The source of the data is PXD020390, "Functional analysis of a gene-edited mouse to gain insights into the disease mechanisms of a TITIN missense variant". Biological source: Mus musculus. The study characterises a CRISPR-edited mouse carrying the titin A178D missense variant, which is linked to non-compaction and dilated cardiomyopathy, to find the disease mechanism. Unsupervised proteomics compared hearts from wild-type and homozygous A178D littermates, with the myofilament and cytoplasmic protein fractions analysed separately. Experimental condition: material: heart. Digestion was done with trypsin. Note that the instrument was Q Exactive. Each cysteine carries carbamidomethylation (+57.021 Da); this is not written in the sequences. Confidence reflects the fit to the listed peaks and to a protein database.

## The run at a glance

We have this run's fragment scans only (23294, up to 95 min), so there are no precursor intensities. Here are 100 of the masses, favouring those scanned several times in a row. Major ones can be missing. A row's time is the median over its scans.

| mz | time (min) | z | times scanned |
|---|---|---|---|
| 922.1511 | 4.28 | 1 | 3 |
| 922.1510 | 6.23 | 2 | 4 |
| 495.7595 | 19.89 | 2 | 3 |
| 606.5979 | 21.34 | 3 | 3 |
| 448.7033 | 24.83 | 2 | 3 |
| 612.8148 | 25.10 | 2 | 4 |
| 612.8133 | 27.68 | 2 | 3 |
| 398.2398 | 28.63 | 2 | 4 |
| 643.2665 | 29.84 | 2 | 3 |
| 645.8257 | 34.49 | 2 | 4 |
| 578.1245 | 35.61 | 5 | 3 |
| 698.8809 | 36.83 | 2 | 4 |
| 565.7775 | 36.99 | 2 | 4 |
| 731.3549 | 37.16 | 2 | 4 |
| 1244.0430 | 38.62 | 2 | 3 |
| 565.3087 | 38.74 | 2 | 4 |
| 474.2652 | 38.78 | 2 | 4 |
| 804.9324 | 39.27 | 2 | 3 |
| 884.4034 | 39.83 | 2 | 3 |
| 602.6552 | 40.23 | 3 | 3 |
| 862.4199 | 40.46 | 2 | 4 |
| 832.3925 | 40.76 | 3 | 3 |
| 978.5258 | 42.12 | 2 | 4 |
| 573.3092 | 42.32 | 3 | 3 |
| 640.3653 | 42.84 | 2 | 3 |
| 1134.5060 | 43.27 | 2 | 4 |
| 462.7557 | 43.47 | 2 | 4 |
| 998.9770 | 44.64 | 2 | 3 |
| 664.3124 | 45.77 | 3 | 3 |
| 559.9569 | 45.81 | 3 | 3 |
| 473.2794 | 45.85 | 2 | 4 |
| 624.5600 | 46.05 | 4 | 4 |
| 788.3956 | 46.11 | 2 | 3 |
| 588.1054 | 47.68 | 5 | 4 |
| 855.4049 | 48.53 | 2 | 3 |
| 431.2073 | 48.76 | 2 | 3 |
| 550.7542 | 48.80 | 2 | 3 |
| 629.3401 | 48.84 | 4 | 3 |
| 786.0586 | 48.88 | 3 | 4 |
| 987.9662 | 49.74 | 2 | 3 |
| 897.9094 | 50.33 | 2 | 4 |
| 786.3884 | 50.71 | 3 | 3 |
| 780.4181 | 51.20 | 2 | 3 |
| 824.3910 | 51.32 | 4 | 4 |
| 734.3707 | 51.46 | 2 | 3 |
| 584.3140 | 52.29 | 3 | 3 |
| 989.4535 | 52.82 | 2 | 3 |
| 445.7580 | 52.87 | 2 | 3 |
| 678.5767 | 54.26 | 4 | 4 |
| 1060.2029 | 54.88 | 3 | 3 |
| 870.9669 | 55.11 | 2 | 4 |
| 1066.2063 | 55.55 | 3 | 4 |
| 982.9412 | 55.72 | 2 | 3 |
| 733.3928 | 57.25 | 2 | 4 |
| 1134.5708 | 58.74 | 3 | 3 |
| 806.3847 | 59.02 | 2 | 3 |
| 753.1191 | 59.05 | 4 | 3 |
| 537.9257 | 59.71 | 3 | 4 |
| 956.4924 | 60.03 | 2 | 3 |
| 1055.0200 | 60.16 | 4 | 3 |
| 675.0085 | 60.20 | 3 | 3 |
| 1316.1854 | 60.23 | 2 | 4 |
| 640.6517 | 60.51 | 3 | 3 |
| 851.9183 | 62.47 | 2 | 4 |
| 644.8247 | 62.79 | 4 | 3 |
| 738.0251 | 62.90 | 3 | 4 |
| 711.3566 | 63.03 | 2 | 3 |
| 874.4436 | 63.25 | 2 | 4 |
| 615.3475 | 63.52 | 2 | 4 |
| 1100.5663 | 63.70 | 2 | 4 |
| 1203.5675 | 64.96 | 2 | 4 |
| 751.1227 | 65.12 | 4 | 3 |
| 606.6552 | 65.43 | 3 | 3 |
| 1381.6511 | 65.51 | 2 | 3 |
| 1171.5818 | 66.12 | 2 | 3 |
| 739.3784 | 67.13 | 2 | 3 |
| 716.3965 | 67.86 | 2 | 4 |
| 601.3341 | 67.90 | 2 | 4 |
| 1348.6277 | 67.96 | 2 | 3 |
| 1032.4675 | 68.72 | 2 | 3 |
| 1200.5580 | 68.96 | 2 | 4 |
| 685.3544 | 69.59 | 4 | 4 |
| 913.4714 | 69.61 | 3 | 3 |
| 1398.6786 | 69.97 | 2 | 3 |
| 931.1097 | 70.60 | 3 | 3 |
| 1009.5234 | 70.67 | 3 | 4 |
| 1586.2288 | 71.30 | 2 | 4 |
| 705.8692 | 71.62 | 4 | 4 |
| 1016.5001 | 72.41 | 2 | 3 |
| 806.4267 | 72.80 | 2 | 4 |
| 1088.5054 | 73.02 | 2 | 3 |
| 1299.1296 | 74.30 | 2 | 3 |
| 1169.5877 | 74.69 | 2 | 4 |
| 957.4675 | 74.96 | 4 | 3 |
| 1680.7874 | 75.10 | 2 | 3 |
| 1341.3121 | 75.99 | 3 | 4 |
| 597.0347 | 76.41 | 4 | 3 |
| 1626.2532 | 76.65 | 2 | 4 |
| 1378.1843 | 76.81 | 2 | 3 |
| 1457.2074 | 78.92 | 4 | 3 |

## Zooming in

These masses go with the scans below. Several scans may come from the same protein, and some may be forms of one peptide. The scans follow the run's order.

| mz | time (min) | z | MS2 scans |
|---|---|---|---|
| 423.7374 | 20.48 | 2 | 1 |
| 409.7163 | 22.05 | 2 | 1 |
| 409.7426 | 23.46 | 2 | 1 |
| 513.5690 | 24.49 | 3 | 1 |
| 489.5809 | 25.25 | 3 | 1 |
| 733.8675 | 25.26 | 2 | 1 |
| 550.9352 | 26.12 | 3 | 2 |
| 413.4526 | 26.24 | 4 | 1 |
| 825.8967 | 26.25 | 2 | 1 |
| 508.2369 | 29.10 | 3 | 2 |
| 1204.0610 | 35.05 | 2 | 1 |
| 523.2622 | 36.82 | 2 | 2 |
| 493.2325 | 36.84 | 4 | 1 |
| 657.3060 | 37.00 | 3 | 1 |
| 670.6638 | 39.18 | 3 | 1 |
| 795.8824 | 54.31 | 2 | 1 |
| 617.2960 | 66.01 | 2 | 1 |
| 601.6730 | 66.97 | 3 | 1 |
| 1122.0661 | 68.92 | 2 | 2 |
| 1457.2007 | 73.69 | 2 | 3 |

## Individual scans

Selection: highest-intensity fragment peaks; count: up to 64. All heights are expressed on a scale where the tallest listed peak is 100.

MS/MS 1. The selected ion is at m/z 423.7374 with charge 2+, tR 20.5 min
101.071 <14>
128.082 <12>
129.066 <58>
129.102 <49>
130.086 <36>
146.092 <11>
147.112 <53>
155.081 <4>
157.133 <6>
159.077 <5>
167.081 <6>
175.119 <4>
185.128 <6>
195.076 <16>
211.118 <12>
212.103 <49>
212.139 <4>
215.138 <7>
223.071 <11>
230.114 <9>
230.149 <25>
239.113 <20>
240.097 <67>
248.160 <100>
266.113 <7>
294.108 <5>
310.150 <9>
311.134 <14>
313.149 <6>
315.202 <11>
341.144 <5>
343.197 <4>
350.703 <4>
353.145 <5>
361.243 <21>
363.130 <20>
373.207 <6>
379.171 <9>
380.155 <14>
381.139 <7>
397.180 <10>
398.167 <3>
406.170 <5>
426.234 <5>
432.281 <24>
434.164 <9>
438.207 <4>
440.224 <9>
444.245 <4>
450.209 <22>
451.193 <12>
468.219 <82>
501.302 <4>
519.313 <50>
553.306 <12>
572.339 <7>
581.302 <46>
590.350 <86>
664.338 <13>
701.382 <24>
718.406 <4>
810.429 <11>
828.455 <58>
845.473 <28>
Match: QQASAITK (very high, 99%)
Source protein: Myozenin-2 (Myoz2, Q9JJW5)
Ion assignments: y1 +K (147.112) | y2 +T (248.160) | y3 +I (361.243) | y4 +A (432.281) | y5 +S (519.313) | y6 +A (590.350) | y7 +Q (718.406) | y1-H2O (129.102) | y1-NH3 (130.086) | y2-H2O (230.149) | y5-H2O (501.302) | y6-H2O (572.339) | y7-NH3 (701.382) | y7-H2O++ (350.703) | b2-H2O (239.113) | b2-NH3 (240.097) | b3-H2O (310.150) | b3-NH3 (311.134) | b4-H2O (397.180) | b4-NH3 (398.167) | b5-H2O (468.219) | b6-H2O (581.302) | a1 (101.071) | internal AI-CO (157.133) | internal AS (159.077) | internal AI (185.128) | internal ASA-H2O (212.103) | internal IT (215.138) | internal ASA (230.114) | internal ASAI (343.197) | internal SAIT (373.207)

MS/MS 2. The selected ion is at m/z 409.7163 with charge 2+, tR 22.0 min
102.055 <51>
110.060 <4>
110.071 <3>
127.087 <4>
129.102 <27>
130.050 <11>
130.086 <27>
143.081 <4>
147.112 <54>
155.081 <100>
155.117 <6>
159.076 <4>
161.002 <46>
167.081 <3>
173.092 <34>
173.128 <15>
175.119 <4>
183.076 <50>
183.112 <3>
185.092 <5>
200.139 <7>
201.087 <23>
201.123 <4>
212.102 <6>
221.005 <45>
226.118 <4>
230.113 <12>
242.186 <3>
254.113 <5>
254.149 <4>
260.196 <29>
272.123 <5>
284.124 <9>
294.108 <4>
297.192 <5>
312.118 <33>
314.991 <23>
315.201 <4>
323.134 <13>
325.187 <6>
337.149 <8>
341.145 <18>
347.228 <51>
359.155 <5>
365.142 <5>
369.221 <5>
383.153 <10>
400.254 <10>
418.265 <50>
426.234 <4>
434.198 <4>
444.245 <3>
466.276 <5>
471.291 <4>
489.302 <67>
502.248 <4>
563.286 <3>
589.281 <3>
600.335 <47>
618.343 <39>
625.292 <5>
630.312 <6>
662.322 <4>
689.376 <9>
Match: EAEAASIK (very high, 99%)
Source protein: Vinculin (Vcl, Q64727)
Ion assignments: y1 +K (147.112) | y2 +I (260.196) | y3 +S (347.228) | y4 +A (418.265) | y5 +A (489.302) | y6 +E (618.343) | y7 +A (689.376) | b2 +EA (201.087) | y1-H2O (129.102) | y1-NH3 (130.086) | y2-H2O (242.186) | y4-H2O (400.254) | y4-NH3++ (201.123) | y5-H2O (471.291) | y6-H2O (600.335) | b2-H2O (183.076) | b3-H2O (312.118) | b4-H2O (383.153) | a1 (102.055) | a2 (173.092) | internal AA (143.081) | internal AS (159.076) | internal AAS-H2O (212.102) | internal AAS (230.113) | internal AEA-H2O (254.113) | internal AEA (272.123) | internal EAAS (359.155)

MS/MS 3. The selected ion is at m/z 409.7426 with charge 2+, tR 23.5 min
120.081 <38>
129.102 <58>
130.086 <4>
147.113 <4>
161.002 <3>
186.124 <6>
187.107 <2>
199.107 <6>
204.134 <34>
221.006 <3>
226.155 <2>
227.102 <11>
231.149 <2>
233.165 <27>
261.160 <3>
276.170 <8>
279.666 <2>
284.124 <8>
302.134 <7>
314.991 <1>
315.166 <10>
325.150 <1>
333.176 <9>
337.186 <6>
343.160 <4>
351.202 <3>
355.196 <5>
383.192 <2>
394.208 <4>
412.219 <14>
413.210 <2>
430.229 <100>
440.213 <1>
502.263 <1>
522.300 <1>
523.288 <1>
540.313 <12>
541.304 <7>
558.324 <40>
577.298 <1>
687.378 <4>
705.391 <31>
Match: LFKPEGK (very high, 99%)
Source protein: Myozenin-2 (Myoz2, Q9JJW5)
Ion assignments: y1 +K (147.113) | y2 +G (204.134) | y3 +E (333.176) | y4 +P (430.229) | y5 +K (558.324) | y5++ (279.666) | y6 +F (705.391) | b2 +LF (261.160) | y1-H2O (129.102) | y1-NH3 (130.086) | y2-H2O (186.124) | y2-NH3 (187.107) | y3-H2O (315.166) | y4-H2O (412.219) | y5-H2O (540.313) | y6-H2O (687.378) | a2 (233.165) | internal PE-CO (199.107) | internal KP (226.155) | internal PE (227.102) | internal FK (276.170) | internal PEG (284.124) | internal KPE-H2O (337.186) | internal KPE (355.196) | internal FKPE (502.263) | immonium F (120.081)

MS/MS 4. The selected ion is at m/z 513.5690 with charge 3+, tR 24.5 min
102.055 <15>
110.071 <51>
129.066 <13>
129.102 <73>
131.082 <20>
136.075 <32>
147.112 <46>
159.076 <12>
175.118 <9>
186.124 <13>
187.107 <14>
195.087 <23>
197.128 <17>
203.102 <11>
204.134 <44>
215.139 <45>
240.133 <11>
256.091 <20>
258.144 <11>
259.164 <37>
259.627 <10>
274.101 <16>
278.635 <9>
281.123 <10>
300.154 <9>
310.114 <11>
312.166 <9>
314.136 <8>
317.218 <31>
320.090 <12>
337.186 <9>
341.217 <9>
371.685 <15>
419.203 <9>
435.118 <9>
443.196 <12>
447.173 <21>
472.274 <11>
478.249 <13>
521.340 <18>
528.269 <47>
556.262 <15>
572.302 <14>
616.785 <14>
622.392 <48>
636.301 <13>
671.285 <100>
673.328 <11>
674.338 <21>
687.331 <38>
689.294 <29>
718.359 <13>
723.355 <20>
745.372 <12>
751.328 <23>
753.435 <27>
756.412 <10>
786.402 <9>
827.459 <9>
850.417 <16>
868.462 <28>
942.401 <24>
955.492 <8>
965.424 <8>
Match: EIHGHDVDGM(ox)DLGK (very high, 99%)
Source protein: Myozenin-2 (Myoz2, Q9JJW5)
Ion assignments: y1 +K (147.112) | y2 +G (204.134) | y3 +L (317.218) | y6 +GM(ox)D (636.301) | y7 +D (751.328) | y9 +DV (965.424) | b6 (689.294) | y1-H2O (129.102) | y2-H2O (186.124) | y2-NH3 (187.107) | y6-CH4SO (572.302) | y7-CH4SO (687.331) | y8-CH4SO (786.402) | b4-H2O (419.203) | b5-H2O (556.262) | b5-H2O++ (278.635) | b6-H2O (671.285) | b8-H2O++ (443.196) | b9-H2O (942.401) | a1 (102.055) | a2 (215.139) | internal GHD (310.114) | internal DGM(ox) (320.090) | internal DGM(ox)D (435.118) | internal HGHD (447.173) | immonium H (110.071)

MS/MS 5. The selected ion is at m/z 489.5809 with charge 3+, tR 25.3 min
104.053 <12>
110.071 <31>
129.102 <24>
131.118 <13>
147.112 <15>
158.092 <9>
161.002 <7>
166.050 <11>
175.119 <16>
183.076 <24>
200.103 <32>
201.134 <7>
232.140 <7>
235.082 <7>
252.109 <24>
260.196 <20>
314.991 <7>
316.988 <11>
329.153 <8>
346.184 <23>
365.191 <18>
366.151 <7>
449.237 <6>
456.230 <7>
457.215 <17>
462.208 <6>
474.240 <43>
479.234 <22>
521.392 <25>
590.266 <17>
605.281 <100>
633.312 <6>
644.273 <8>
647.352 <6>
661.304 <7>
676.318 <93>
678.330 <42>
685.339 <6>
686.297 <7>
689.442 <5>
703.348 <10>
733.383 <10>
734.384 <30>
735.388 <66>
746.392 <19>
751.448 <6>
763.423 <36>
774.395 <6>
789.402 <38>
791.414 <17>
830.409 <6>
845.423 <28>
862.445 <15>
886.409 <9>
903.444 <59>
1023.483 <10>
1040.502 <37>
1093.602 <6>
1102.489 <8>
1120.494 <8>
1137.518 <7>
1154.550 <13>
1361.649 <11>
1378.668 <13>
Match: AQINHNIAMQNGR (very high, 99%)
Source protein: Myozenin-2 (Myoz2, Q9JJW5)
Ion assignments: y1 +R (175.119) | y2 +G (232.140) | y3 +N (346.184) | y4 +Q (474.240) | y5 +M (605.281) | y6 +A (676.318) | y7 +I (789.402) | y8 +N (903.444) | y9 +H (1040.502) | y10 +N (1154.550) | b2 +AQ (200.103) | b6 (678.330) | b7 +I (791.414) | b8 +A (862.445) | y1-NH3 (158.092) | y3-NH3 (329.153) | y4-H2O (456.230) | y4-NH3 (457.215) | y8-NH3 (886.409) | y9-NH3 (1023.483) | y10-NH3 (1137.518) | y12-NH3 (1378.668) | b2-NH3 (183.076) | b6-NH3 (661.304) | b7-NH3 (774.395) | b8-NH3 (845.423) | a7 (763.423) | internal NH (252.109) | internal INH (365.191) | internal NHN (366.151) | internal INHN (479.234) | immonium M (104.053) | immonium H (110.071)

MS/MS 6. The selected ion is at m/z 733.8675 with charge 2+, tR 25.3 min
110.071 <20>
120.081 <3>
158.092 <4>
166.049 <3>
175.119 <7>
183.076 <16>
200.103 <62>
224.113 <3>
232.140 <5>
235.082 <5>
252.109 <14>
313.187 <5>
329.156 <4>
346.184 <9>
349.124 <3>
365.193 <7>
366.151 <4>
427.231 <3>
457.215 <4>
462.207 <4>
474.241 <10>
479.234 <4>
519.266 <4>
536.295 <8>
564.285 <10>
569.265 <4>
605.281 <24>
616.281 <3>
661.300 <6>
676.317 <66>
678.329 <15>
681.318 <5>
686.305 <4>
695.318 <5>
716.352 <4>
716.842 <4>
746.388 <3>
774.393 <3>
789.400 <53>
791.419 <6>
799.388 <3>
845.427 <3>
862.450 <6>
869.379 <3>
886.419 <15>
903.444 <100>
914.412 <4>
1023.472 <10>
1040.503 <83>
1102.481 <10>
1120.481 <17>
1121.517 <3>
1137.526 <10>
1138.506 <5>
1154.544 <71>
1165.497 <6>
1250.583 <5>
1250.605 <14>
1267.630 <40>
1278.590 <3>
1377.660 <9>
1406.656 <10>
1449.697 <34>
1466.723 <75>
Same neutral mass as scan 5, in a different charge state and at about the same time. Recurring here: scan 5's y3, y4, y5, y6, y7, y8, y9 and y10.
Match: AQINHNIAMQNGR (very high, 99%)
Source protein: Myozenin-2 (Myoz2, Q9JJW5)
Ion assignments: y1 +R (175.119) | y2 +G (232.140) | y3 +N (346.184) | y4 +Q (474.241) | y5 +M (605.281) | y6 +A (676.317) | y7 +I (789.400) | y8 +N (903.444) | y9 +H (1040.503) | y10 +N (1154.544) | y11 +I (1267.630) | b2 +AQ (200.103) | b3 +I (313.187) | b4 +N (427.231) | b5 +H (564.285) | b6 +N (678.329) | b7 +I (791.419) | b8 +A (862.450) | y1-NH3 (158.092) | y3-NH3 (329.156) | y4-NH3 (457.215) | y8-NH3 (886.419) | y9-NH3 (1023.472) | y10-NH3 (1137.526) | y10-NH3++ (569.265) | y11-NH3 (1250.605) | b2-NH3 (183.076) | b6-NH3 (661.300) | b7-NH3 (774.393) | b8-NH3 (845.427) | a5 (536.295) | prec (1466.723) | internal NH-CO (224.113) | internal NH (252.109) | internal INH (365.193) | internal NHN (366.151) | internal INHN (479.234) | immonium H (110.071)

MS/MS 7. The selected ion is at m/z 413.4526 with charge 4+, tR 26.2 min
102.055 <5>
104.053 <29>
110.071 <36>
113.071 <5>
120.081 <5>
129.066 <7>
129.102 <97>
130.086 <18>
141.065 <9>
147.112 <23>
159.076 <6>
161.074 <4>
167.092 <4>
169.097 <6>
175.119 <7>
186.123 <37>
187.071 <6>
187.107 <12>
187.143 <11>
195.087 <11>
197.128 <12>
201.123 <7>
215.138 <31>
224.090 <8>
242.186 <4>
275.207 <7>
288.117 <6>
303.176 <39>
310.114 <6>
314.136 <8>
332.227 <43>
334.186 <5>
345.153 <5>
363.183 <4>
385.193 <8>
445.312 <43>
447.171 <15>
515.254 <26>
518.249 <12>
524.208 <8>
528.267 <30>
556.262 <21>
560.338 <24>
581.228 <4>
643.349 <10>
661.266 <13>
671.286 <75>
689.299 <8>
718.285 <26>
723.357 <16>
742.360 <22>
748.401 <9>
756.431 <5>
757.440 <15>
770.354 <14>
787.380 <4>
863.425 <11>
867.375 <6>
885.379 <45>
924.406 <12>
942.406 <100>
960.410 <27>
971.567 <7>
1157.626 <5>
Against scan 4, this peptide measures about 112.10 Da heavier. The peaks in common include that scan's b6 and y1. Shifted by that mass: scan 4's y6 to 748.401 (y7 here), y7 to 863.425 (y8 here).
Match: EIHGHDVDGMDLGKK (very high, 99%)
Source protein: Myozenin-2 (Myoz2, Q9JJW5)
Ion assignments: y1 +K (147.112) | y2 +K (275.207) | y3 +G (332.227) | y4 +L (445.312) | y5 +D (560.338) | y7 +GM (748.401) | y8 +D (863.425) | b6 (689.299) | b6++ (345.153) | b9 +VDG (960.410) | y1-H2O (129.102) | y1-NH3 (130.086) | b5-H2O (556.262) | b6-H2O (671.286) | b7-H2O (770.354) | b8-H2O (885.379) | b9-H2O (942.406) | a1 (102.055) | a2 (215.138) | internal HG-CO (167.092) | internal GK (186.123) | internal HG (195.087) | internal GHD (310.114) | internal HGHD (447.171) | immonium M (104.053) | immonium H (110.071)

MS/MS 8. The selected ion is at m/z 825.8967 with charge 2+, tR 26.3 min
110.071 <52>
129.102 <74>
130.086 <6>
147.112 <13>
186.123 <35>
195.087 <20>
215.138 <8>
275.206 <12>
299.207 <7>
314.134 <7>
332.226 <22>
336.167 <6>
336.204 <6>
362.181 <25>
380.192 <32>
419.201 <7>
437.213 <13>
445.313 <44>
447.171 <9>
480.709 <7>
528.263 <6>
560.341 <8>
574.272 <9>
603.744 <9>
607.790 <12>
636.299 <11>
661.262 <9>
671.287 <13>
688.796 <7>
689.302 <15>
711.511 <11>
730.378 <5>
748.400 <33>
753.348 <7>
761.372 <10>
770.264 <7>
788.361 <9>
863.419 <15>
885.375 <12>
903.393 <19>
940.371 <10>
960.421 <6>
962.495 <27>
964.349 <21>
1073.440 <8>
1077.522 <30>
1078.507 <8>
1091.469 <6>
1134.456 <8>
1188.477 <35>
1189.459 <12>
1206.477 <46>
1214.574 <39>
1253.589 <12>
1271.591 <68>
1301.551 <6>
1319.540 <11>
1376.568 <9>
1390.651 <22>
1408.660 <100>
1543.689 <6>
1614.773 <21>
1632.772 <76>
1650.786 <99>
Same neutral mass as scan 7, in a different charge state and at about the same time. Recurring here: scan 7's b9, y1, y2, y3, y4, y5, y7 and y8.
Match: EIHGHDVDGMDLGKK (very high, 99%)
Source protein: Myozenin-2 (Myoz2, Q9JJW5)
Ion assignments: y1 +K (147.112) | y2 +K (275.206) | y3 +G (332.226) | y4 +L (445.313) | y5 +D (560.341) | y7 +GM (748.400) | y8 +D (863.419) | y9 +V (962.495) | y10 +D (1077.522) | y11 +H (1214.574) | y11++ (607.790) | y12 +G (1271.591) | y12++ (636.299) | y13 +H (1408.660) | y14++ +I (761.372) | b3 +EIH (380.192) | b4 +G (437.213) | b5 +H (574.272) | b6 +D (689.302) | b7 +V (788.361) | b8 +D (903.393) | b9 +G (960.421) | b9++ (480.709) | b10 +M (1091.469) | b11 +D (1206.477) | b11++ (603.744) | b13 +LG (1376.568) | b13++ (688.796) | y1-H2O (129.102) | y1-NH3 (130.086) | y7-H2O (730.378) | y12-H2O (1253.589) | y13-H2O (1390.651) | b3-H2O (362.181) | b4-H2O (419.201) | b6-H2O (671.287) | b8-H2O (885.375) | b10-H2O (1073.440) | b11-H2O (1188.477) | b12-H2O (1301.551) | a2 (215.138) | prec (1650.786) | internal GK (186.123) | internal HG (195.087) | internal LGK (299.207) | internal HGHD (447.171) | immonium H (110.071)

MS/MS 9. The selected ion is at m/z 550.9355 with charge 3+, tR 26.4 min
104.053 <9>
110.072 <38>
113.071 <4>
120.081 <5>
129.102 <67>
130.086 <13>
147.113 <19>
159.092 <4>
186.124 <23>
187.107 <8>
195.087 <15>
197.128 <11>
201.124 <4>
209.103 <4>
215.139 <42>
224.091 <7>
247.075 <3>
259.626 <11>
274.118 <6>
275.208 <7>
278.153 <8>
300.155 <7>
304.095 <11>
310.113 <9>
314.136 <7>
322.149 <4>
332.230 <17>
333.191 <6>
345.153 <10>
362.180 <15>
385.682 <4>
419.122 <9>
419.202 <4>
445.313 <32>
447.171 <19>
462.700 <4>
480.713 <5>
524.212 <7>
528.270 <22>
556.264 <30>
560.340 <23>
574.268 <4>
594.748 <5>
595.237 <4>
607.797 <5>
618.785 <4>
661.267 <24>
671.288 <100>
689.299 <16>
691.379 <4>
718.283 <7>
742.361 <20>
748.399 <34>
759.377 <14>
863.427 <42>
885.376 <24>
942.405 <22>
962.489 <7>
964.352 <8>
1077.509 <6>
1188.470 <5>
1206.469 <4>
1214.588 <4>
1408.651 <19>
The same neutral mass as scan 7, at another charge and at about the same time. Shared peaks include that scan's b6++, y1, y2, y3, y4, y5, y7 and y8.
Match: EIHGHDVDGMDLGKK (very high, 99%)
Source protein: Myozenin-2 (Myoz2, Q9JJW5)
Ion assignments: y1 +K (147.113) | y2 +K (275.208) | y3 +G (332.230) | y4 +L (445.313) | y5 +D (560.340) | y6 +M (691.379) | y7 +G (748.399) | y8 +D (863.427) | y9 +V (962.489) | y10 +D (1077.509) | y11 +H (1214.588) | y11++ (607.797) | y13 +HG (1408.651) | b5 (574.268) | b6 +D (689.299) | b6++ (345.153) | b9++ +VDG (480.713) | b11 +MD (1206.469) | y1-H2O (129.102) | y1-NH3 (130.086) | b3-H2O (362.180) | b4-H2O (419.202) | b5-H2O (556.264) | b6-H2O (671.288) | b7-H2O++ (385.682) | b8-H2O (885.376) | b9-H2O (942.405) | b11-H2O (1188.470) | b11-H2O++ (594.748) | a2 (215.139) | internal GK (186.124) | internal HG (195.087) | internal MD (247.075) | internal DGM (304.095) | internal GHD (310.113) | internal DGMD (419.122) | internal HGHD (447.171) | immonium M (104.053) | immonium H (110.072)

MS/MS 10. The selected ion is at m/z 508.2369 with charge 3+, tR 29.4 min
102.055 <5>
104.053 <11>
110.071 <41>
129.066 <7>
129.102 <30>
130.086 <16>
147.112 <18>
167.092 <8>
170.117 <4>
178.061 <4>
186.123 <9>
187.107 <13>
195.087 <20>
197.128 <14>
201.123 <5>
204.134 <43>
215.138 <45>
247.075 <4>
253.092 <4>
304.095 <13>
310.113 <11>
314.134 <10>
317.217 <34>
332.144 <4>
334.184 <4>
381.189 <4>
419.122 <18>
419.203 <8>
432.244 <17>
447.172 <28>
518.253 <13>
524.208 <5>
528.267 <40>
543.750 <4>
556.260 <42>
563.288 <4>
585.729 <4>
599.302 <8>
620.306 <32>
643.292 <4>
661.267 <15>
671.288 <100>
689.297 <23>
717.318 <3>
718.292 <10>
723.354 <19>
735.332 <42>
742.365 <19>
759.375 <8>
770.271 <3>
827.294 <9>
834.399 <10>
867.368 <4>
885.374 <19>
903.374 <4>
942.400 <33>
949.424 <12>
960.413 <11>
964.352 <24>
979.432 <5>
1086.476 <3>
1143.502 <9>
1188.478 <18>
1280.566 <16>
Against scan 4, this peptide measures about 16.00 Da lighter. Shared peaks include scan 4's b6, y1, y2 and y3. Moved by the same mass: that scan's y6 to 620.306, y7 to 735.332, y9 to 949.424.
Match: EIHGHDVDGMDLGK (very high, 99%)
Source protein: Myozenin-2 (Myoz2, Q9JJW5)
Ion assignments: y1 +K (147.112) | y2 +G (204.134) | y3 +L (317.217) | y4 +D (432.244) | y5 +M (563.288) | y6 +G (620.306) | y7 +D (735.332) | y8 +V (834.399) | y9 +D (949.424) | y10 +H (1086.476) | y10++ (543.750) | y11 +G (1143.502) | y12 +H (1280.566) | b6 (689.297) | b9 +VDG (960.413) | y1-H2O (129.102) | y1-NH3 (130.086) | y2-H2O (186.123) | y2-NH3 (187.107) | y7-H2O (717.318) | b4-H2O (419.203) | b5-H2O (556.260) | b6-H2O (671.288) | b9-H2O (942.400) | b11-H2O (1188.478) | a1 (102.055) | a2 (215.138) | internal HG-CO (167.092) | internal HG (195.087) | internal MD (247.075) | internal HD (253.092) | internal DGM (304.095) | internal GHD (310.113) | internal HGH (332.144) | internal DGMD (419.122) | internal HGHD (447.172) | immonium M (104.053) | immonium H (110.071)

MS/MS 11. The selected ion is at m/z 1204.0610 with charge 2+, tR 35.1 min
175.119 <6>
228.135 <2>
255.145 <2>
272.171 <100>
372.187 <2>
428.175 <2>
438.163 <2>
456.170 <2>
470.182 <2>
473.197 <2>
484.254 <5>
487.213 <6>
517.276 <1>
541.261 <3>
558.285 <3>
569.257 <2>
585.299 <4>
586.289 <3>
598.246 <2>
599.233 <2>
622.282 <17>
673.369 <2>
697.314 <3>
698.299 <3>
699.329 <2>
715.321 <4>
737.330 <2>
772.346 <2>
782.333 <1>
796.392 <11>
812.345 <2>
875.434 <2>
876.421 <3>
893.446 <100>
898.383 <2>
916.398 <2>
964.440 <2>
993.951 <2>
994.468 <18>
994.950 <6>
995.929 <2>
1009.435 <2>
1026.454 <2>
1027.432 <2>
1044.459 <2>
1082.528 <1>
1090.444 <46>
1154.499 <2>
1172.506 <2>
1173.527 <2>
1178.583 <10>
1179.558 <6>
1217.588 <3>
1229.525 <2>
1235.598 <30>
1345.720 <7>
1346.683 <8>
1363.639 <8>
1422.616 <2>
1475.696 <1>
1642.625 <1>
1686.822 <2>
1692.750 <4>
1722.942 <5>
Match: VDGSNLEGGSQQGPSTPPNTPDPR (very high, 99%)
Source protein: Myozenin-2 (Myoz2, Q9JJW5)
Ion assignments: y1 +R (175.119) | y2 +P (272.171) | y4 +PD (484.254) | y5 +T (585.299) | y6 +N (699.329) | y7 +P (796.392) | y8 +P (893.446) | y11 +PST (1178.583) | y12 +G (1235.598) | y13 +Q (1363.639) | b5 (473.197) | b6 +L (586.289) | b7 +E (715.321) | b8 +G (772.346) | b10 +GS (916.398) | b11 +Q (1044.459) | b12 +Q (1172.506) | b13 +G (1229.525) | y2-NH3 (255.145) | y8-H2O (875.434) | y8-NH3 (876.421) | y12-H2O (1217.588) | b5-NH3 (456.170) | b6-NH3 (569.257) | b7-H2O (697.314) | b7-NH3 (698.299) | b9-NH3 (812.345) | b10-H2O (898.383) | b11-H2O (1026.454) | b11-NH3 (1027.432) | b12-H2O (1154.499) | a6 (558.285) | internal NL (228.135) | internal GSNL (372.187) | internal NTPD (428.175) | internal PPNTPD (622.282)

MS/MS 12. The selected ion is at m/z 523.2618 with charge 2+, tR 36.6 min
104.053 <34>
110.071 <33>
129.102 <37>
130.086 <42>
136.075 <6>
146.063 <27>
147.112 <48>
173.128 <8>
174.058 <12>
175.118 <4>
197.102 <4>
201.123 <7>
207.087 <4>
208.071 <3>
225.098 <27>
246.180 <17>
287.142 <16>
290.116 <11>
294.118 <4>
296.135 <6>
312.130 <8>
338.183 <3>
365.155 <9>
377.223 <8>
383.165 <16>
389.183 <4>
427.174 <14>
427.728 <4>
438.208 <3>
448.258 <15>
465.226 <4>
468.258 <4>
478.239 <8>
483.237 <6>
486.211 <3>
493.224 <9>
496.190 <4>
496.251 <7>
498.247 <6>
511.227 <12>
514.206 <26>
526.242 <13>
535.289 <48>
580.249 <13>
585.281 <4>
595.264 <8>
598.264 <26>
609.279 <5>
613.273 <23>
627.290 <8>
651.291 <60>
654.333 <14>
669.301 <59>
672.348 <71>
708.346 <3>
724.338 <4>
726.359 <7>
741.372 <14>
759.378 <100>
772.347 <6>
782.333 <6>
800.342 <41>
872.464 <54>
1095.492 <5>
Match: (ac)-MLSHSAMVK (very high, 99%)
Source protein: Myozenin-2 (Myoz2, Q9JJW5)
Ion assignments: y1 +K (147.112) | y2 +V (246.180) | y3 +M (377.223) | y4 +A (448.258) | y5 +S (535.289) | y6 +H (672.348) | y7 +S (759.378) | y8 +L (872.464) | b1 +(ac)-M (174.058) | b2 +L (287.142) | b4 +SH (511.227) | b5 +S (598.264) | b6 +A (669.301) | b7 +M (800.342) | y1-H2O (129.102) | y1-NH3 (130.086) | y6-H2O (654.333) | y7-H2O (741.372) | y8-H2O++ (427.728) | b4-H2O (493.224) | b5-H2O (580.249) | b6-H2O (651.291) | b7-H2O (782.333) | a1 (146.063) | a4 (483.237) | a7 (772.347) | internal LS-CO (173.128) | internal SH-CO (197.102) | internal LS (201.123) | internal SH-H2O (207.087) | internal SH (225.098) | internal SAM (290.116) | internal SHS-H2O (294.118) | internal HSA (296.135) | internal SHS (312.130) | internal LSH (338.183) | internal SHSA (383.165) | internal SAMV (389.183) | internal HSAM (427.174) | immonium M (104.053) | immonium H (110.071)

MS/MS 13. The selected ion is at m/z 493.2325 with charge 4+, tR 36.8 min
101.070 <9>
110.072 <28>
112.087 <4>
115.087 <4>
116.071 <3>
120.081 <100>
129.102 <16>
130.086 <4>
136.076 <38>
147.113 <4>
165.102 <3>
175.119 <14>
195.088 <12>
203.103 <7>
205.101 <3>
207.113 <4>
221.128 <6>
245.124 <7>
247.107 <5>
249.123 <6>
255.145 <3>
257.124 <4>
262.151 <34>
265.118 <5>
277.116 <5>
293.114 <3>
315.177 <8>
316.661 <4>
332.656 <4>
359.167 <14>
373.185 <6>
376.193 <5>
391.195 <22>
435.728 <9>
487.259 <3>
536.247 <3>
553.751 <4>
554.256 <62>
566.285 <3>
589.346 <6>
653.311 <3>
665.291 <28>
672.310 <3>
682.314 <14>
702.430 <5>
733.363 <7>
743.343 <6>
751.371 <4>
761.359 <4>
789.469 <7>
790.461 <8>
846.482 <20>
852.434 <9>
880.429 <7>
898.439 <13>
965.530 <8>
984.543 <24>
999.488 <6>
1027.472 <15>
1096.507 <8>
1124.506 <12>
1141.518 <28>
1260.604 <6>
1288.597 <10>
Match: RSDKYTFENFQYESR (very high, 99%)
Source protein: Myozenin-2 (Myoz2, Q9JJW5)
Ion assignments: y1 +R (175.119) | y2 +S (262.151) | y3 +E (391.195) | y4 +Y (554.256) | y5 +Q (682.314) | b3 +RSD (359.167) | b4 +K (487.259) | b6 +YT (751.371) | b6++ (376.193) | b7 +F (898.439) | b8 +E (1027.472) | b9 +N (1141.518) | b10 +F (1288.597) | y2-NH3 (245.124) | y3-H2O (373.185) | y4-H2O (536.247) | y5-NH3 (665.291) | y5-H2O++ (332.656) | b5-H2O++ (316.661) | b6-H2O (733.363) | b7-H2O (880.429) | b9-NH3 (1124.506) | a8 (999.488) | a10 (1260.604) | internal TF-CO (221.128) | internal YT-H2O (247.107) | internal TF (249.123) | internal YT (265.118) | internal FE (277.116) | internal YE (293.114) | immonium Q (101.070) | immonium R-NH3 (112.087) | immonium F (120.081) | immonium Y (136.076)

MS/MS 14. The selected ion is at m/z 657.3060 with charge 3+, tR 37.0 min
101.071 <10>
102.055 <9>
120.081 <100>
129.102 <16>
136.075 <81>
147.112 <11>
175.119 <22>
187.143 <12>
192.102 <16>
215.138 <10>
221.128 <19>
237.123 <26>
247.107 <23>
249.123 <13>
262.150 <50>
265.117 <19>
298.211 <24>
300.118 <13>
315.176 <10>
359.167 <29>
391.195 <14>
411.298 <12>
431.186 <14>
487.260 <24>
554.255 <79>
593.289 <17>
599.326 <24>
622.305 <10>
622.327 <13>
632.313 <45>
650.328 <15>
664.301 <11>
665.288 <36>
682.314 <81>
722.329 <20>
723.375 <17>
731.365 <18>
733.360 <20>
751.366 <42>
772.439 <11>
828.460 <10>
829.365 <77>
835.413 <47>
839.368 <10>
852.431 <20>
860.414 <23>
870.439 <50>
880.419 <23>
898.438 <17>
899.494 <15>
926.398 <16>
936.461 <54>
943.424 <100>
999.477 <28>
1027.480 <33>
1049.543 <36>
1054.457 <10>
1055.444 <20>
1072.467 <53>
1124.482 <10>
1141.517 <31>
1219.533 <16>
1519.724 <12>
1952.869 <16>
Same neutral mass as scan 13, in a different charge state and at about the same time. Shared peaks include that scan's b7, b8, b9, y1, y2, y3, y4 and y5.
Match: RSDKYTFENFQYESR (very high, 99%)
Source protein: Myozenin-2 (Myoz2, Q9JJW5)
Ion assignments: y1 +R (175.119) | y2 +S (262.150) | y3 +E (391.195) | y4 +Y (554.255) | y5 +Q (682.314) | y7 +NF (943.424) | y8 +E (1072.467) | y9 +F (1219.533) | b3 +RSD (359.167) | b4 +K (487.260) | b5 +Y (650.328) | b6 +T (751.366) | b7 +F (898.438) | b8 +E (1027.480) | b9 +N (1141.517) | y5-H2O (664.301) | y5-NH3 (665.288) | y7-NH3 (926.398) | y8-H2O (1054.457) | y8-NH3 (1055.444) | b5-H2O (632.313) | b6-H2O (733.360) | b7-H2O (880.419) | a5 (622.327) | a6 (723.375) | a7 (870.439) | internal TF-CO (221.128) | internal TF (249.123) | immonium Q (101.071) | immonium E (102.055) | immonium F (120.081) | immonium Y (136.075)
Likely interfering peptide: YTLTLENSSGTK, charge 2, m/z 657.33; its peaks: y1 (147.112) | b2 (265.117) | y6 (593.289) | y7 (722.329) | b7 (835.413) | y9 (936.461) | y10 (1049.543)

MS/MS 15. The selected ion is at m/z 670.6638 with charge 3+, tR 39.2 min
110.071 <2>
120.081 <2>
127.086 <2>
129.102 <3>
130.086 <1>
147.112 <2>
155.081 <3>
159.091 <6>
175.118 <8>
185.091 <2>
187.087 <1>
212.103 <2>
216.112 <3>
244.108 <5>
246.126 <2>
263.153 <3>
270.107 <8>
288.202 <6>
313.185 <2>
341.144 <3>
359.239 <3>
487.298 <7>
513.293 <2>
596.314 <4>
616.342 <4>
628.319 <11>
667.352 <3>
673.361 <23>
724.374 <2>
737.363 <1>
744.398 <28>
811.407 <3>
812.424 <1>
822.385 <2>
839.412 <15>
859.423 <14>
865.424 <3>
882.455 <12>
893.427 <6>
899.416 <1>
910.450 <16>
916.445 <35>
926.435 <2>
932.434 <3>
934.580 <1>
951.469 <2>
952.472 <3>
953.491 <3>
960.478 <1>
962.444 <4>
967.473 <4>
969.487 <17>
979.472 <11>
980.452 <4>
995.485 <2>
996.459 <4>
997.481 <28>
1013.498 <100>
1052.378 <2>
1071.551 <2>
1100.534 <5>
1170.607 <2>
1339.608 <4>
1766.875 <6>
Match: GWLRDPNASPGDAGEQAIR (very high, 99%)
Source protein: Vinculin (Vcl, Q64727)
Ion assignments: y1 +R (175.118) | y2 +I (288.202) | y3 +A (359.239) | y4 +Q (487.298) | y5 +E (616.342) | y6 +G (673.361) | y7 +A (744.398) | y8 +D (859.423) | y9 +G (916.445) | y10 +P (1013.498) | y11 +S (1100.534) | y17 (1766.875) | b2 +GW (244.108) | b4 +LR (513.293) | b5 +D (628.319) | b7 +PN (839.412) | b8 +A (910.450) | b9 +S (997.481) | y9-NH3 (899.416) | y10-H2O (995.485) | b7-NH3 (822.385) | b8-NH3 (893.427) | b9-H2O (979.472) | b9-NH3 (980.452) | a2 (216.112) | a8 (882.455) | a9 (969.487) | internal PG-CO (127.086) | internal PG (155.081) | internal SP (185.091) | internal PN (212.103) | internal PGD (270.107) | internal QAI (313.185) | internal PGDA (341.144) | immonium W (159.091)

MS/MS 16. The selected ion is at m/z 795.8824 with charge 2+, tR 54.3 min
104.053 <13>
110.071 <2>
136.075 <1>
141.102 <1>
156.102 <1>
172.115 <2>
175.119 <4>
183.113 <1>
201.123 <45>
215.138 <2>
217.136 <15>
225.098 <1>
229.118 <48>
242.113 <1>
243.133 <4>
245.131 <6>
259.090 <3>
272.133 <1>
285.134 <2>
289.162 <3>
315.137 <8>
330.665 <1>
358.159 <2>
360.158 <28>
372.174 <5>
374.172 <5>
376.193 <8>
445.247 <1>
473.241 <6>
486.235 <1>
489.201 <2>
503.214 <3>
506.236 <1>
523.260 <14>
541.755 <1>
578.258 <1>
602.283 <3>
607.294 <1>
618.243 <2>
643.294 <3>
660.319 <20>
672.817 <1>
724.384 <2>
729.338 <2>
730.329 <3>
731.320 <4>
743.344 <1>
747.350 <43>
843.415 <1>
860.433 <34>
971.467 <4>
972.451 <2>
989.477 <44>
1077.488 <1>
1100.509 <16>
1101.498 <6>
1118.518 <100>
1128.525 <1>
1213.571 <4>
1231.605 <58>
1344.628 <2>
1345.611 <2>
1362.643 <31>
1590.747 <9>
Match: DIMIEELSHFSNR (very high, 99%)
Source protein: Myozenin-2 (Myoz2, Q9JJW5)
Ion assignments: y1 +R (175.119) | y2 +N (289.162) | y3 +S (376.193) | y4 +F (523.260) | y5 +H (660.319) | y6 +S (747.350) | y7 +L (860.433) | y8 +E (989.477) | y9 +E (1118.518) | y10 +I (1231.605) | y11 +M (1362.643) | b2 +DI (229.118) | b3 +M (360.158) | b4 +I (473.241) | b5 +E (602.283) | b6 +E (731.320) | y2-NH3 (272.133) | y4-NH3 (506.236) | y5-NH3 (643.294) | y6-H2O (729.338) | y6-NH3 (730.329) | y7-NH3 (843.415) | y8-H2O (971.467) | y8-NH3 (972.451) | y8-H2O++ (486.235) | y9-H2O (1100.509) | y9-NH3 (1101.498) | y10-H2O++ (607.294) | y11-H2O (1344.628) | y11-NH3 (1345.611) | y11-H2O++ (672.817) | a2 (201.123) | a4 (445.247) | prec (1590.747) | internal IE-CO (215.138) | internal IM-CO (217.136) | internal SH (225.098) | internal IE (243.133) | internal IM (245.131) | internal EE (259.090) | internal HF (285.134) | internal IEE (372.174) | internal MIE (374.172) | internal MIEE (503.214) | immonium M (104.053) | immonium H (110.071)

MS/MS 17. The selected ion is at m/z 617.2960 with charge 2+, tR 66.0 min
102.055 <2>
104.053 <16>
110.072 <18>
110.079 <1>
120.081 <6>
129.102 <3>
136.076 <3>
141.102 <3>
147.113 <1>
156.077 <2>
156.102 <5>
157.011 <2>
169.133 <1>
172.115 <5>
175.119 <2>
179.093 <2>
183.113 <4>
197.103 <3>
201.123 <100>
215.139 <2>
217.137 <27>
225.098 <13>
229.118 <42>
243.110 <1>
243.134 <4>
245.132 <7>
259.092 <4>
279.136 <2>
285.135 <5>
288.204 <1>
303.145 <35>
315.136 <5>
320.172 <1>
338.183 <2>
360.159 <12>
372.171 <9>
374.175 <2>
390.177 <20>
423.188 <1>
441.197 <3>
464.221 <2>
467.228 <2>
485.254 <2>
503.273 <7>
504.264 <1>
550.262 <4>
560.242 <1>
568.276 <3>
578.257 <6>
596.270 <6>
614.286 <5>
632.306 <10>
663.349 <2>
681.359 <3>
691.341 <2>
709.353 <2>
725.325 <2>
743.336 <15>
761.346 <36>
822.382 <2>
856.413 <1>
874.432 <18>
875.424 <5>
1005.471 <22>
Relative to scan 16, the neutral mass is about 357.17 Da lighter. The peaks in common include that scan's b2 and b3. Moved by the same mass: scan 16's y5 to 303.145 (y2 here), y6 to 390.177 (y3 here), y8 to 632.306 (y5 here), y9 to 761.346 (y6 here), y10 to 874.432 (y7 here).
Match: DIMIEELSHF (very high, 99%)
Source protein: Myozenin-2 (Myoz2, Q9JJW5)
Ion assignments: y2 +HF (303.145) | y3 +S (390.177) | y5 +EL (632.306) | y6 +E (761.346) | y7 +I (874.432) | y8 +M (1005.471) | b2 +DI (229.118) | b3 +M (360.159) | y2-H2O (285.135) | y3-H2O (372.171) | y4-H2O (485.254) | y6-H2O (743.336) | y7-H2O (856.413) | a2 (201.123) | internal SH-CO (197.103) | internal IE-CO (215.139) | internal IM-CO (217.137) | internal SH (225.098) | internal IE (243.134) | internal IM (245.132) | internal EE (259.092) | internal LSH-H2O (320.172) | internal LSH (338.183) | internal MIE (374.175) | internal ELSH (467.228) | immonium E (102.055) | immonium M (104.053) | immonium H (110.072) | immonium F (120.081)

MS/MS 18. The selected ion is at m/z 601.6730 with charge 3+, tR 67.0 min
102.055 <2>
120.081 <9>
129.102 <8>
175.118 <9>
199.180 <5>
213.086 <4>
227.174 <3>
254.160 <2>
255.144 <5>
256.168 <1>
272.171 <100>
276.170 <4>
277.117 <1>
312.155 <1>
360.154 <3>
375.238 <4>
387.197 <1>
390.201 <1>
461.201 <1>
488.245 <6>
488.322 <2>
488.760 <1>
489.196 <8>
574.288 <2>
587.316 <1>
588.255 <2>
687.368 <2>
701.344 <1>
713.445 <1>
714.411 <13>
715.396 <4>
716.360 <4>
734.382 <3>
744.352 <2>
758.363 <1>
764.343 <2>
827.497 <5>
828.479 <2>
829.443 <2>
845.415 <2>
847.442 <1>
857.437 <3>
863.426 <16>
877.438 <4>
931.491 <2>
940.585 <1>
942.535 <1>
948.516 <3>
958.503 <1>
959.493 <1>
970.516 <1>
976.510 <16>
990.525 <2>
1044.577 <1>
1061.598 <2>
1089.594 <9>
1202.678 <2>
Match: FKVPDFELLLLTDPR (very high, 99%)
Source protein: Myozenin-2 (Myoz2, Q9JJW5)
Ion assignments: y1 +R (175.118) | y2 +P (272.171) | y3 +D (387.197) | y4 +T (488.245) | y6 +LL (714.411) | y7 +L (827.497) | y8 +L (940.585) | b2 +FK (276.170) | b3 +V (375.238) | b5 +PD (587.316) | b6 +F (734.382) | b7 +E (863.426) | b8 +L (976.510) | b8++ (488.760) | b9 +L (1089.594) | b10 +L (1202.678) | y2-H2O (254.160) | y2-NH3 (255.144) | b7-H2O (845.415) | b8-H2O (958.503) | a8 (948.516) | a9 (1061.598) | internal LL-CO (199.180) | internal PD (213.086) | internal LL (227.174) | internal FE (277.117) | internal VPD (312.155) | internal PDF (360.154) | internal FEL (390.201) | internal PDFE (489.196) | immonium E (102.055) | immonium F (120.081)

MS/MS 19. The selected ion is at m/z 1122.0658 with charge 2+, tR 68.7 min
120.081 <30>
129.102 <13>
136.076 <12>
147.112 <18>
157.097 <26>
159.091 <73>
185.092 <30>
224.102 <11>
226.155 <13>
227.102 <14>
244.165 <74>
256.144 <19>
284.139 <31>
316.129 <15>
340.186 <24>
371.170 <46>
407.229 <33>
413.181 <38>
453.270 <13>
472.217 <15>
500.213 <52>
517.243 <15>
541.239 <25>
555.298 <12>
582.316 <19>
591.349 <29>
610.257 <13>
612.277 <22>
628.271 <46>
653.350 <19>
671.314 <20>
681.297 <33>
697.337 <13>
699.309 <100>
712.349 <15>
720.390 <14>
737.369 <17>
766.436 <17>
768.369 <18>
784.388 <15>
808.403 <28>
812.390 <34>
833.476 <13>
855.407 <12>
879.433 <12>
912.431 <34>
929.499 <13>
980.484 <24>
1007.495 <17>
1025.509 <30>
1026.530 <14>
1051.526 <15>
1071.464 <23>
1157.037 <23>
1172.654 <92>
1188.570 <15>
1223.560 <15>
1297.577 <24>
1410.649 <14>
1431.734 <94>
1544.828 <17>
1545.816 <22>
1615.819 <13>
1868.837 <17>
Match: SPWEQAIGSDPELLEALYPK (very high, 99%)
Source protein: Myozenin-2 (Myoz2, Q9JJW5)
Ion assignments: y1 +K (147.112) | y2 +P (244.165) | y3 +Y (407.229) | y5 +AL (591.349) | y6 +E (720.390) | y7 +L (833.476) | y10 +PEL (1172.654) | y13 +GSD (1431.734) | y14 +I (1544.828) | b2 +SP (185.092) | b3 +W (371.170) | b4 +E (500.213) | b5 +Q (628.271) | b6 +A (699.309) | b7 +I (812.390) | b10 +GSD (1071.464) | b12 +PE (1297.577) | b13 +L (1410.649) | y1-H2O (129.102) | y2-H2O (226.155) | b5-H2O (610.257) | b6-H2O (681.297) | a2 (157.097) | a4 (472.217) | a6 (671.314) | internal PE (227.102) | internal PW-CO (256.144) | internal PW (284.139) | internal WE (316.129) | internal PEL (340.186) | internal PWE (413.181) | internal PELL (453.270) | internal PWEQ (541.239) | internal PELLE (582.316) | internal PWEQA (612.277) | internal PELLEA (653.350) | immonium Y (136.076) | immonium W (159.091)

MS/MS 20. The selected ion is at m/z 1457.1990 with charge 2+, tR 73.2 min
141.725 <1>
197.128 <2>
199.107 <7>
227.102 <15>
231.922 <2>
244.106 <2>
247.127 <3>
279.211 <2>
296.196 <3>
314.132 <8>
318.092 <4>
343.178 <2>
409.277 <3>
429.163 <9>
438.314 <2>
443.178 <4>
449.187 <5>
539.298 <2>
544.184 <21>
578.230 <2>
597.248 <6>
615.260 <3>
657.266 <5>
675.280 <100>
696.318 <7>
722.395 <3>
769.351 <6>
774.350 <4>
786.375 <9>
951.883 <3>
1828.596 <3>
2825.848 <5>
Match: GWVSENIPVVITTEPTEDATVPESDDL (high, 90%)
Source protein: Myozenin-2 (Myoz2, Q9JJW5)
Ion assignments: y2 +DL (247.127) | y4 +SD (449.187) | y5 +E (578.230) | y6 +P (675.280) | y7 +V (774.350) | b2 +GW (244.106) | b3 +V (343.178) | b7 (786.375) | y6-H2O (657.266) | b7-NH3 (769.351) | internal PV (197.128) | internal PT (199.107) | internal EP (227.102) | internal PVV (296.196) | internal PES (314.132) | internal SDD (318.092) | internal IPVV (409.277) | internal PESD (429.163) | internal PTED (443.178) | internal PESDD (544.184) | internal PTEDAT (615.260)

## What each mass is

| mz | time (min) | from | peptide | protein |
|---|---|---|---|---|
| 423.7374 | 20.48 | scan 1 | QQASAITK | Myoz2 |
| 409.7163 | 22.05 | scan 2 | EAEAASIK | Vcl |
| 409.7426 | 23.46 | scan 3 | LFKPEGK | Myoz2 |
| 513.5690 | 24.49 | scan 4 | EIHGHDVDGM(ox)DLGK | Myoz2 |
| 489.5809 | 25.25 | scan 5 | AQINHNIAMQNGR | Myoz2 |
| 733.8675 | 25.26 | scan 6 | AQINHNIAMQNGR | Myoz2 |
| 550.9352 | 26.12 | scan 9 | EIHGHDVDGMDLGKK | Myoz2 |
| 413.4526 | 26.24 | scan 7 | EIHGHDVDGMDLGKK | Myoz2 |
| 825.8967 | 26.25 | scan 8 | EIHGHDVDGMDLGKK | Myoz2 |
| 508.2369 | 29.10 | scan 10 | EIHGHDVDGMDLGK | Myoz2 |
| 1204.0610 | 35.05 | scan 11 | VDGSNLEGGSQQGPSTPPNTPDPR | Myoz2 |
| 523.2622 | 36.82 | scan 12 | (ac)-MLSHSAMVK | Myoz2 |
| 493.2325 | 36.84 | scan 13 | RSDKYTFENFQYESR | Myoz2 |
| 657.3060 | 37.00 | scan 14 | RSDKYTFENFQYESR | Myoz2 |
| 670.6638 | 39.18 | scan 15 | GWLRDPNASPGDAGEQAIR | Vcl |
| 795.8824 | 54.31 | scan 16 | DIMIEELSHFSNR | Myoz2 |
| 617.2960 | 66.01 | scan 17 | DIMIEELSHF | Myoz2 |
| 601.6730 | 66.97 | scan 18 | FKVPDFELLLLTDPR | Myoz2 |
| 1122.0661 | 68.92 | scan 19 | SPWEQAIGSDPELLEALYPK | Myoz2 |
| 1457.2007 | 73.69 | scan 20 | GWVSENIPVVITTEPTEDATVPESDDL | Myoz2 |

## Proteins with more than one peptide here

- Scans 1, 3, 4, 5, 6, 7, 8, 9, 10, 11, 12, 13, 14, 16, 17, 18, 19 and 20: 13 peptides of Myozenin-2 (Myoz2, Q9JJW5). These scans cover residues 1-9, 13-35, 41-53, 64-115, 150-176, 204-218 and 238-264 of its 264 residues.
- Scans 2 and 15: 2 peptides of Vinculin (Vcl, Q64727). These scans cover residues 282-300 and 1040-1047 of its 1066 residues.